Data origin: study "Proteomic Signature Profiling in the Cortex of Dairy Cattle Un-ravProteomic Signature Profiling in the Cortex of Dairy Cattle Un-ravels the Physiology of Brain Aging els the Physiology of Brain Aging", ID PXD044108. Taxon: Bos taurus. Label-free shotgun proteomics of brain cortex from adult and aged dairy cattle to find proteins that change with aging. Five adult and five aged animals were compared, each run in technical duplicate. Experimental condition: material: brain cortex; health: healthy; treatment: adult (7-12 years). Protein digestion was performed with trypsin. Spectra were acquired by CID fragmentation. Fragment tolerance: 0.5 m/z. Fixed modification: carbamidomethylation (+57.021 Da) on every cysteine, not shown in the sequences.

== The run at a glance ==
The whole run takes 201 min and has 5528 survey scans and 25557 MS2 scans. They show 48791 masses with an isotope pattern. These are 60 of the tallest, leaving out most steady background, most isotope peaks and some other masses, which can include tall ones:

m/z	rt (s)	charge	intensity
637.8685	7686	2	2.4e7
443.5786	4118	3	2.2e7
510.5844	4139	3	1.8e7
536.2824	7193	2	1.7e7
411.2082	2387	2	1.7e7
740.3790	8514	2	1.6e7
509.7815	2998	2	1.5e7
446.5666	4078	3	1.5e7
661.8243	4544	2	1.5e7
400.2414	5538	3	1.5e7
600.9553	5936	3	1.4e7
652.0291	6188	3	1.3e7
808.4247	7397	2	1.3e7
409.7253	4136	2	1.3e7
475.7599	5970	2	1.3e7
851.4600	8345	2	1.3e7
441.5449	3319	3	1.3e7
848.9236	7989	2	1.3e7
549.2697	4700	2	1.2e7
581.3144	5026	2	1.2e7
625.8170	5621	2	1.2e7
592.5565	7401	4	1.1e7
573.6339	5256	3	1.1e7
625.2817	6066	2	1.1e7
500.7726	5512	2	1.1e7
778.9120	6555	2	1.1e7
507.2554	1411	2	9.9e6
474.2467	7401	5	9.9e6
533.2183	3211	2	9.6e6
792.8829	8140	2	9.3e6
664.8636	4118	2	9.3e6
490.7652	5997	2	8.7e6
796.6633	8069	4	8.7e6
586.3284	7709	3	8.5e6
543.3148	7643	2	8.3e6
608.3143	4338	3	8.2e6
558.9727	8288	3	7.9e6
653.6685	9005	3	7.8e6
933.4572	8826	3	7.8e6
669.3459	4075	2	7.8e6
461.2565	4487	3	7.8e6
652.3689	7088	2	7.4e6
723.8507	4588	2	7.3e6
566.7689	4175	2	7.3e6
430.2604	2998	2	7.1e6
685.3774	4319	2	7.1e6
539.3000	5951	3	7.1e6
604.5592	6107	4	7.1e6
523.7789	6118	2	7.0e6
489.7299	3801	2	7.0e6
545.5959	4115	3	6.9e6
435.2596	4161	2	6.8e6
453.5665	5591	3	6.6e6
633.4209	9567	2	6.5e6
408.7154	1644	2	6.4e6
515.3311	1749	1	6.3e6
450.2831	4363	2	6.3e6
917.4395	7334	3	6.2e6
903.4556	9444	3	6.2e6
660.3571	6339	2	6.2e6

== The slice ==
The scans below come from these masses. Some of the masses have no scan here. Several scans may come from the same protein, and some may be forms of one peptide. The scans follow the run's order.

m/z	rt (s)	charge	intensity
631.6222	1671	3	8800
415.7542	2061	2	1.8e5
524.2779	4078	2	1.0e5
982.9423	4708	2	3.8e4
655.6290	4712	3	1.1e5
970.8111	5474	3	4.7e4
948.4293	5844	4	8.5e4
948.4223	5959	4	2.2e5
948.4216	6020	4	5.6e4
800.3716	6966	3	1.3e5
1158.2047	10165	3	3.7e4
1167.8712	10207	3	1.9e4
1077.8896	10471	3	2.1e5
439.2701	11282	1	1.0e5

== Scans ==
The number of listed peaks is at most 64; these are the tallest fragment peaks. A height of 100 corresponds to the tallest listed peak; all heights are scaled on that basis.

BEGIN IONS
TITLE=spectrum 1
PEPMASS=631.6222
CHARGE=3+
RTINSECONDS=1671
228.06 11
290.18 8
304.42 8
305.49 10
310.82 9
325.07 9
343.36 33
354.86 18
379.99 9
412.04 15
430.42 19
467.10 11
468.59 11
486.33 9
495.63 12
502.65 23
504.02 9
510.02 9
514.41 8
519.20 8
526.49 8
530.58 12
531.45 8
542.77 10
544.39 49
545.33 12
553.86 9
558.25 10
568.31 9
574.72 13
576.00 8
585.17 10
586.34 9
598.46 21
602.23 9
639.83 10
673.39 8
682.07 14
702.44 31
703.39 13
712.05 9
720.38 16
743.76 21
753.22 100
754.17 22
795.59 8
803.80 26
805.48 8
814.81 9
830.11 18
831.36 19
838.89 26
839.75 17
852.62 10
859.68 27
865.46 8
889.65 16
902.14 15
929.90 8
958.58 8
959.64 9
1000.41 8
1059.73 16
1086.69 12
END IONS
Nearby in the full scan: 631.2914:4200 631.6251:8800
Interpretation: TNATPEKTDEEEKEDR at M+1
Probability correct: 0.50
Lower-ranked matches: TN(deam)ATPEKTDEEEKEDR (0.35)
Protein: ATP-dependent RNA helicase DDX19A (DDX19A, Q3ZBV2)
Peak identities (best match): 290.18 = y2, 544.39 = b10++, 576.00 = y9++, 639.83 = y10++, 673.39 = b12++, 753.22 = y12++, 805.48 = y6, 838.89 = y14++, 859.68 = b15++, 958.58 = b9

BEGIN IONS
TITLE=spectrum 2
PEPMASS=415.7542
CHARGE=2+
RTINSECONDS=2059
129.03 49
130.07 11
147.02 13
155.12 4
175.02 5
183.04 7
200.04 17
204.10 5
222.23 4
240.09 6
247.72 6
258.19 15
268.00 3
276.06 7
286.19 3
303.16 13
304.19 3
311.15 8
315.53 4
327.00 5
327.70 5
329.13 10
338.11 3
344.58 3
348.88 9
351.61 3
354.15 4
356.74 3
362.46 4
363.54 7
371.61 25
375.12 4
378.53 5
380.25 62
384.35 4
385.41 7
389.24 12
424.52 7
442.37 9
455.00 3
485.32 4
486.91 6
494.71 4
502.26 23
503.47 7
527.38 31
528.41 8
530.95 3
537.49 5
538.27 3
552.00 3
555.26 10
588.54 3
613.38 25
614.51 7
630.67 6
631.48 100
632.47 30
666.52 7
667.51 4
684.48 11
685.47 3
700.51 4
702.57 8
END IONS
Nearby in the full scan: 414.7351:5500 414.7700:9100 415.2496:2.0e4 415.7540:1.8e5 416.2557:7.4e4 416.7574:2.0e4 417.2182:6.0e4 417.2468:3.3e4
Interpretation: AKELIEK
Probability correct: 0.99
Protein: Acyl-CoA-binding domain-containing protein 7 (ACBD7, Q3SZF0)
Peak identities: 129.03 = y1-H2O, 147.02 = y1, 183.04 = b2-NH3, 200.04 = b2, 258.19 = y2-H2O, 276.06 = y2, 311.15 = b3-H2O, 329.13 = b3, 380.25 = y6++, 389.24 = y3, 442.37 = b4, 502.26 = y4, 555.26 = b5, 613.38 = y5-H2O, 614.51 = y5-H2O iso1, 631.48 = y5, 632.47 = y5 iso1, 684.48 = b6, 685.47 = b6 iso1

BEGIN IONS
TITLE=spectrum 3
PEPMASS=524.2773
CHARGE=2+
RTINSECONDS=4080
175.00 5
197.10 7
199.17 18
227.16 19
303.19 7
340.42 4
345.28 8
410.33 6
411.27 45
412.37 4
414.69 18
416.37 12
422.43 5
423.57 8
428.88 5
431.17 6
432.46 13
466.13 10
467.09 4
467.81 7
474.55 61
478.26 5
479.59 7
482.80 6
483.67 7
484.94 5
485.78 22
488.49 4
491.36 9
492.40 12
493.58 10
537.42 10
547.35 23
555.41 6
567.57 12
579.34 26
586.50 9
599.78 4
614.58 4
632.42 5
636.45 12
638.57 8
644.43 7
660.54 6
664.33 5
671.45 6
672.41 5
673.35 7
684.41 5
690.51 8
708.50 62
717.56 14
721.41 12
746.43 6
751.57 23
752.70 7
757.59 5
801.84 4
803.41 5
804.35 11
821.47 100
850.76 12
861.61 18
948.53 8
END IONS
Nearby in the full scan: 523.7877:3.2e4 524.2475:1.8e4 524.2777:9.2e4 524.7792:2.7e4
Interpretation: VSGSGLDSLGR
Probability correct: 0.99
Protein: PTPRF interacting protein alpha 3 (PPFIA3, A0A3Q1MF33)
Peak identities: 303.19 = a4, 345.28 = y3, 432.46 = y4, 547.35 = y5, 660.54 = y6, 717.56 = y7, 804.35 = y8, 861.61 = y9, 948.53 = y10

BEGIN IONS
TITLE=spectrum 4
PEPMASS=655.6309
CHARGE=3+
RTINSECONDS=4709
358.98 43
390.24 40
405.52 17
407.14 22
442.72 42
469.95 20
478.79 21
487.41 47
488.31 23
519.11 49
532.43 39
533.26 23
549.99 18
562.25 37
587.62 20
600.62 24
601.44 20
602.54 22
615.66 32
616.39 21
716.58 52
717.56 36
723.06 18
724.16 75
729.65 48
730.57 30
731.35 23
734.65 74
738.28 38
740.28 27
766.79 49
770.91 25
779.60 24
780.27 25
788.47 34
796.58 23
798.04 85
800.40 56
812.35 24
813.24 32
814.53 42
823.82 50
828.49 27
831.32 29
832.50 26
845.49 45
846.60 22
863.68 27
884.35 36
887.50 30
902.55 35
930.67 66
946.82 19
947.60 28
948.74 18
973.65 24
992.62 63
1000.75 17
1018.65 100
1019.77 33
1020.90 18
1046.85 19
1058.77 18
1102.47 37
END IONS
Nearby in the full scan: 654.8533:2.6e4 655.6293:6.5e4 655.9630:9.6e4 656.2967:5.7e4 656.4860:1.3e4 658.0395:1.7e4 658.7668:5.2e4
Interpretation: (ac)-MKPAMETAAEENTEQSR
Probability correct: 0.99
Protein: Glycoprotein M6B (GPM6B, A0A3Q1MJ56)
Peak identities: 390.24 = y3, 487.41 = b9++, 519.11 = y4, 532.43 = y9++, 616.39 = b11++, 724.16 = b13++, 734.65 = y6, 779.60 = b14-H2O++, 788.47 = b14++, 831.32 = b7, 863.68 = y7, 902.55 = b8, 973.65 = b9, 992.62 = y8, 1102.47 = b10

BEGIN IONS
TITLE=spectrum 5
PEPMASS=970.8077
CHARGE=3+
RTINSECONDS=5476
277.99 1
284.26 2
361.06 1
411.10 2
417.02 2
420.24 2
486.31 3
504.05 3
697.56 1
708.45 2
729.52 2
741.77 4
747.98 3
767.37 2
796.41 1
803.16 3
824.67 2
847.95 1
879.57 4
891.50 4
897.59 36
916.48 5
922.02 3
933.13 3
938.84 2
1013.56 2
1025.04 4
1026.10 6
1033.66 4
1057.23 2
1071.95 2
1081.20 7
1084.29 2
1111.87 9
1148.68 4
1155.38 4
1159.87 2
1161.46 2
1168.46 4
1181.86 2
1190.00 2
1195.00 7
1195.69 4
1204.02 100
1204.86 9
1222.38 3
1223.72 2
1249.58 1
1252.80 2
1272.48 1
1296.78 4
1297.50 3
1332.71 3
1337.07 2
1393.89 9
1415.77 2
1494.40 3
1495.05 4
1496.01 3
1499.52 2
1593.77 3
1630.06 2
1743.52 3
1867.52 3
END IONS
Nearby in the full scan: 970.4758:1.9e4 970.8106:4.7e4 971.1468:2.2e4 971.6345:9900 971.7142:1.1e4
Interpretation: YGPGEPSPDSETVVTPEAAPEKNPVDVK at M+1
Probability correct: 0.70
Lower-ranked matches: YGPGEPSPDSETVVTPEAAPEKN(deam)PVDVK (0.15)
Protein: Neural cell adhesion molecule L1 (L1CAM, E1BBI3)
Peak identities (best match): 486.31 = b5-H2O, 708.45 = b14++, 747.98 = y14++, 767.37 = b8-H2O, 897.59 = y17++, 916.48 = y27+++, 1111.87 = y21++, 1155.38 = y22++, 1204.02 = y23++, 1332.71 = b26++, 1393.89 = y13, 1415.77 = b14, 1495.05 = y14, 1496.01 = y14 iso1, 1593.77 = y15

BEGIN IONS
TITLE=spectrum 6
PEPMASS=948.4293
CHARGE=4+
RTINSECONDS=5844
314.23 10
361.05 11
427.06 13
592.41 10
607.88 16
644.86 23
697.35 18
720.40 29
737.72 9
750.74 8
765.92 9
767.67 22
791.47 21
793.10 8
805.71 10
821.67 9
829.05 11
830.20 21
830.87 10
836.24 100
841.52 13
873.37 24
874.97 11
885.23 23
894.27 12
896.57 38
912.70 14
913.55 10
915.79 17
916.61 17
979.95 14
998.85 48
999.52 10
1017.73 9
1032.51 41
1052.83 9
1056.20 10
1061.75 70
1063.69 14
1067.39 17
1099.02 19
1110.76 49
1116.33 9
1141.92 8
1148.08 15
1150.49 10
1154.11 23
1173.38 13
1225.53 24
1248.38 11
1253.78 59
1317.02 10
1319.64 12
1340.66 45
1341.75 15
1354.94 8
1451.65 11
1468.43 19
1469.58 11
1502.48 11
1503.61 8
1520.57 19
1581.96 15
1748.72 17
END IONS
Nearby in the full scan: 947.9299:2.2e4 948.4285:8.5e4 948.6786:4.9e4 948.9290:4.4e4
Interpretation: MSLEFSTGDSTQPNGGLSHTGTPKPAGAPMDQPCCR at M+1
Probability correct: 0.65
Lower-ranked matches: MSLEFSTGDSTQPN(deam)GGLSHTGTPKPAGAPMDQPCCR (0.25)
Protein: SH3 domain containing GRB2 like 2, endophilin A1 (SH3GL2, Q08DX1)
Peak identities (best match): 314.23 = b3-H2O, 592.41 = y4, 720.40 = y5, 765.92 = y22+++, 793.10 = y14++, 836.24 = y24+++, 896.57 = b18-H2O++, 912.70 = y26+++, 979.95 = y28+++ or b30-H2O+++, 998.85 = y29+++, 1032.51 = y30+++, 1052.83 = b21++, 1061.75 = y31+++, 1110.76 = y32+++ or y21-H2O++, 1148.08 = y22++, 1173.38 = y10-H2O, 1253.78 = y24++, 1319.64 = b27-H2O++

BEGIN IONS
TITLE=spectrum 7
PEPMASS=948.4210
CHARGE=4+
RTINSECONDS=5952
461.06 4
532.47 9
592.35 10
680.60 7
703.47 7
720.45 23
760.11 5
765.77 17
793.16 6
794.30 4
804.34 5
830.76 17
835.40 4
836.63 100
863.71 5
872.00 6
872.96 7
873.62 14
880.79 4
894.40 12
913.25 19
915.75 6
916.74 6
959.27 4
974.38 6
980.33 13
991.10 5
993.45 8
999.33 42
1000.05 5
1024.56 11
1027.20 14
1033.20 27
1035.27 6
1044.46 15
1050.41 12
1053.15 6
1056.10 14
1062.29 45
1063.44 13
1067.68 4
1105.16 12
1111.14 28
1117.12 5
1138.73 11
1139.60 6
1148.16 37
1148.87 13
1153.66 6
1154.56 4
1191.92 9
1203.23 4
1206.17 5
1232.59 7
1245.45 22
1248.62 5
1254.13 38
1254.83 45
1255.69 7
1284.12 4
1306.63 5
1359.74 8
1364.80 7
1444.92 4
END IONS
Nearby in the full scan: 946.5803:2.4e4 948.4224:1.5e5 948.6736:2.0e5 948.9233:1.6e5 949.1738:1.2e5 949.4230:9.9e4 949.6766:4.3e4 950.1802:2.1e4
Interpretation: MSLEFSTGDSTQPN(deam)GGLSHTGTPKPAGAPMDQPCCR
Probability correct: 0.90
Protein: SH3 domain containing GRB2 like 2, endophilin A1 (SH3GL2, Q08DX1)
Peak identities: 461.06 = b4, 532.47 = y8++, 592.35 = y4, 720.45 = y5, 765.77 = y22+++, 836.63 = y24+++, 872.00 = y16++, 980.33 = y28+++ or b30-H2O+++, 991.10 = y18++, 999.33 = y29+++, 1033.20 = y30+++, 1044.46 = b21-H2O++, 1062.29 = y31+++, 1148.16 = y22++, 1191.92 = y34+++, 1245.45 = y11-NH3 or y24-H2O++, 1254.13 = y24++, 1359.74 = y12 or y26-H2O++

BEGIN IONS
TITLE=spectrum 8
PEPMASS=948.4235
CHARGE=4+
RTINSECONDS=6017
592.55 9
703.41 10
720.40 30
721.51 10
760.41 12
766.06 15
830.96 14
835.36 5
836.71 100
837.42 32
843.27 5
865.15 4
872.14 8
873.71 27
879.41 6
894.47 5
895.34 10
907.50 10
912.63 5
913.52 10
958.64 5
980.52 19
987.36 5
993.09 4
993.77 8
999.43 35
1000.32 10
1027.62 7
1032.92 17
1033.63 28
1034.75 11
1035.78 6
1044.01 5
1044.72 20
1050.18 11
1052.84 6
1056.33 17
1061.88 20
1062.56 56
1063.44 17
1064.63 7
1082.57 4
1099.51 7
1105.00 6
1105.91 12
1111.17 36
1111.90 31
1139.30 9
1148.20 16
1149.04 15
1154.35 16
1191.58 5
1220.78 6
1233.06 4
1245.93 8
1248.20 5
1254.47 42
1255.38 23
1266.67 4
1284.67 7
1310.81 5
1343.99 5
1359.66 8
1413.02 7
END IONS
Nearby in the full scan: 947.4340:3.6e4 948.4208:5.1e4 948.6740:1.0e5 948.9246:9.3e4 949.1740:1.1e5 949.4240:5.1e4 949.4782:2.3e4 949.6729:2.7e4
Same precursor as scan 7. Recurring here: that scan's y5, y16++, y22++, y22+++, y24++, y24+++, y29+++ and y30+++.
Interpretation: MSLEFSTGDSTQPN(deam)GGLSHTGTPKPAGAPMDQPCCR
Probability correct: 0.80
Protein: SH3 domain containing GRB2 like 2, endophilin A1 (SH3GL2, Q08DX1), if the peptide is right
Peak identities: 720.40 = y5, 721.51 = y5 iso1, 766.06 = y22+++, 836.71 = y24+++, 872.14 = y16++, 999.43 = y29+++, 1032.92 = y30+++, 1111.17 = y32+++, 1148.20 = y22++, 1254.47 = y24++, 1266.67 = b12-H2O, 1284.67 = b12, 1359.66 = y12

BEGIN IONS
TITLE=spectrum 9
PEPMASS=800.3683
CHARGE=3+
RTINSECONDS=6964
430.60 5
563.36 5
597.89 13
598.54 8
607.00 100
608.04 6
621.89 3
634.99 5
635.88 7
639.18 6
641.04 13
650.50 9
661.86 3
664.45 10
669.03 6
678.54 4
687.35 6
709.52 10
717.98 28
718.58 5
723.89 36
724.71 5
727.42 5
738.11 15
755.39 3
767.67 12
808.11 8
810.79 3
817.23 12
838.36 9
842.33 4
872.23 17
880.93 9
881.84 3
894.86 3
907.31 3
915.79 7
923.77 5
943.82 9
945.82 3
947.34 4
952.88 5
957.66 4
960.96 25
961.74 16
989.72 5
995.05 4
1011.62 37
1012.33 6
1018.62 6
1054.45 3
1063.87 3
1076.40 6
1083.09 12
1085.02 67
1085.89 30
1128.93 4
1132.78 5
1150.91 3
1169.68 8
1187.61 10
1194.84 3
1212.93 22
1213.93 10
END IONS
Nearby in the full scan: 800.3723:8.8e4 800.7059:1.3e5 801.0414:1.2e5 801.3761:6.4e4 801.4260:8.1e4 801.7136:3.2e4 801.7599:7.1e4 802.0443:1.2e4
Interpretation: VMFTCQASFDPSLQHSTTWR
Probability correct: 0.99
Protein: Neural cell adhesion molecule L1 (L1CAM, E1BBI3)
Peak identities: 563.36 = y4, 607.00 = y10++, 650.50 = y5, 664.45 = y11++, 723.89 = y18+++, 738.11 = y12++, 767.67 = b6 or y19+++, 817.23 = y14++, 838.36 = b7, 872.23 = y15-H2O++, 880.93 = y15++, 915.79 = y7, 1011.62 = y17++, 1085.02 = y18++, 1150.91 = y19++, 1169.68 = b10-H2O, 1187.61 = b10, 1212.93 = y10, 1213.93 = y10 iso1

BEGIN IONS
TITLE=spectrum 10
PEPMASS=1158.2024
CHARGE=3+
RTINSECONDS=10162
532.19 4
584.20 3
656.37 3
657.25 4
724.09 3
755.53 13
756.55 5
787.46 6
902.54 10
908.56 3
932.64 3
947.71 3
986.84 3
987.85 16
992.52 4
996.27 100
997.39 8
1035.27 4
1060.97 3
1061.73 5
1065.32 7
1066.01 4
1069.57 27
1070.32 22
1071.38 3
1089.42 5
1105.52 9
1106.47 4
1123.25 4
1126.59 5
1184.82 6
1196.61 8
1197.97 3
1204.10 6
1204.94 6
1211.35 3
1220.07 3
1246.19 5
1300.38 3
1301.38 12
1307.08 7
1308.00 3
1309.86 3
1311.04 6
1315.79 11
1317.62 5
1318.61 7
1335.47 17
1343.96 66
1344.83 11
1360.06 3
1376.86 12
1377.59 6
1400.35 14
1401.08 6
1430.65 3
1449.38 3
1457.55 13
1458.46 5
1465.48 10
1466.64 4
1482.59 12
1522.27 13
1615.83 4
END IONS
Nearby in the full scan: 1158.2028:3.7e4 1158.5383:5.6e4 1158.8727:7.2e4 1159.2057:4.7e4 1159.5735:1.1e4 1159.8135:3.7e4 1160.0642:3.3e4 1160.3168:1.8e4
Interpretation: DEDAENLGNFVMFPANGNIDLMYFPYYGKK
Probability correct: 0.90
Protein: a variant or close relative of Sodium/potassium-transporting ATPase subunit beta-2 (ATP1B2, Q28030)
Peak identities: 657.25 = b6-NH3, 755.53 = y6, 756.55 = y6 iso1, 787.46 = b7, 902.54 = y7, 947.71 = y16++, 996.27 = y17++, 1069.57 = y18++, 1105.52 = b10, 1106.47 = b10 iso1, 1184.82 = y20++, 1196.61 = y9, 1309.86 = y10, 1317.62 = b12-H2O, 1318.61 = b12-NH3, 1335.47 = b12, 1343.96 = y23++, 1400.35 = y24++, 1457.55 = y25++, 1465.48 = b13-NH3, 1466.64 = b13-NH3 iso1, 1482.59 = b13

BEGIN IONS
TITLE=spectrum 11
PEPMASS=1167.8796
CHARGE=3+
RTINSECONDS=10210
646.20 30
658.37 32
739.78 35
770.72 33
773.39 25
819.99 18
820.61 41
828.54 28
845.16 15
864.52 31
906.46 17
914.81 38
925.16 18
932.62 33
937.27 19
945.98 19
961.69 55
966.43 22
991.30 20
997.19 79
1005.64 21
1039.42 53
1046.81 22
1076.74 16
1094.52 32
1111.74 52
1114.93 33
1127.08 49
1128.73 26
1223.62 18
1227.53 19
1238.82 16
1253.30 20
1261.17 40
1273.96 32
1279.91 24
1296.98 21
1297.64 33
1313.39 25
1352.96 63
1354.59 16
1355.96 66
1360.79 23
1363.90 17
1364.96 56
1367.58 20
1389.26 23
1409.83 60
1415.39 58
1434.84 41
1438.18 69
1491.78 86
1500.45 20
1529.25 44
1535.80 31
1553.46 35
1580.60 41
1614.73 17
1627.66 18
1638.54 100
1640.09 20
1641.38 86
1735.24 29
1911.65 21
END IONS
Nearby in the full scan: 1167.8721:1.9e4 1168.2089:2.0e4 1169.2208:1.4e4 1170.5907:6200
Interpretation: RDEDAENLGNFVMFPAN(deam)GNIDLMYFPYYGK
Probability correct: 0.60
Protein: a variant or close relative of Sodium/potassium-transporting ATPase subunit beta-2 (ATP1B2, Q28030), if the peptide is right
Peak identities: 819.99 = b14++, 925.16 = b8-H2O, 932.62 = y16++, 937.27 = y7, 961.69 = b17++, 1005.64 = y17++, 1046.81 = b19++, 1279.91 = y22++, 1364.96 = b24++, 1409.83 = y11, 1438.18 = b25++, 1580.60 = y13, 1638.54 = b14

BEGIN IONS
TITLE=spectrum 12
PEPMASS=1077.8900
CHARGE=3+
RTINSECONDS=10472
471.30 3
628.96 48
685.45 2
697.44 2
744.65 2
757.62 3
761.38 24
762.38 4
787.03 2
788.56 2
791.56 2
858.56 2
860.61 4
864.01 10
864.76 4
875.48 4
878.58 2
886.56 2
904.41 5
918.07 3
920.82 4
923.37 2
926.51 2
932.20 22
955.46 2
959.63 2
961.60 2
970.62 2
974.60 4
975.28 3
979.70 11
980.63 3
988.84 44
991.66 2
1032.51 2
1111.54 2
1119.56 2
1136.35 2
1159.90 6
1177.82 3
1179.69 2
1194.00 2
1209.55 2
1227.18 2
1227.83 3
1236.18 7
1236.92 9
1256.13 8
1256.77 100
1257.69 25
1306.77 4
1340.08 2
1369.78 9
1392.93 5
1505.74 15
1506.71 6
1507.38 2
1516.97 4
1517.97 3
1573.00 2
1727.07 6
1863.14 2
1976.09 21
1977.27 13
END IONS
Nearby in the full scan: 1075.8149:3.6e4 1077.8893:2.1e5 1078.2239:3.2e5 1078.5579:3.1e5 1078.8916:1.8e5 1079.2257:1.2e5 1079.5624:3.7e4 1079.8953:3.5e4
Interpretation: AEDASKFELCQLLPLFLPPTTVPSECLR
Probability correct: 0.90
Protein: Neurochondrin (NCDN, Q2KJ97)
Peak identities: 628.96 = y11++, 685.45 = y12++, 761.38 = y6, 762.38 = y6 iso1, 858.56 = b15++, 864.01 = y15++, 878.58 = b8, 920.82 = y16++, 932.20 = b16++, 961.60 = y8, 974.60 = b9-NH3, 979.70 = b17-H2O++, 988.84 = b17++, 991.66 = b9, 1136.35 = b20++, 1159.90 = y10, 1236.18 = b22++, 1256.77 = y11, 1257.69 = y11 iso1, 1306.77 = y22-H2O++, 1369.78 = y12, 1505.74 = b13, 1506.71 = b13 iso1, 1516.97 = y13, 1517.97 = y13 iso1, 1727.07 = y15, 1863.14 = b16, 1976.09 = b17, 1977.27 = b17 iso1

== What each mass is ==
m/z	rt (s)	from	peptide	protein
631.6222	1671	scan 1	TNATPEKTDEEEKEDR at M+1 (uncertain)	DDX19A
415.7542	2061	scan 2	AKELIEK	ACBD7
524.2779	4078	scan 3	VSGSGLDSLGR	PPFIA3
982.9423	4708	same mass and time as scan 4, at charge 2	(ac)-MKPAMETAAEENTEQSR	GPM6B
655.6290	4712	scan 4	(ac)-MKPAMETAAEENTEQSR	GPM6B
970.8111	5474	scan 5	YGPGEPSPDSETVVTPEAAPEKNPVDVK at M+1 (uncertain)	L1CAM
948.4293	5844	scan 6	MSLEFSTGDSTQPNGGLSHTGTPKPAGAPMDQPCCR at M+1 (uncertain)	SH3GL2
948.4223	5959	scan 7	MSLEFSTGDSTQPN(deam)GGLSHTGTPKPAGAPMDQPCCR	SH3GL2
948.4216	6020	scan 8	MSLEFSTGDSTQPN(deam)GGLSHTGTPKPAGAPMDQPCCR (uncertain)	SH3GL2, if the peptide is right
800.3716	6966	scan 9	VMFTCQASFDPSLQHSTTWR	L1CAM
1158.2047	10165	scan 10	DEDAENLGNFVMFPANGNIDLMYFPYYGKK	a variant or close relative of ATP1B2
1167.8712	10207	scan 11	RDEDAENLGNFVMFPAN(deam)GNIDLMYFPYYGK (uncertain)	a variant or close relative of ATP1B2, if the peptide is right
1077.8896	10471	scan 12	AEDASKFELCQLLPLFLPPTTVPSECLR	NCDN
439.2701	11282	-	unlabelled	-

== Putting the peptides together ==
- Scans 5 and 9: 2 peptides of Neural cell adhesion molecule L1 (L1CAM, E1BBI3). These scans cover residues 535-554 and 695-722 of its 1257 residues.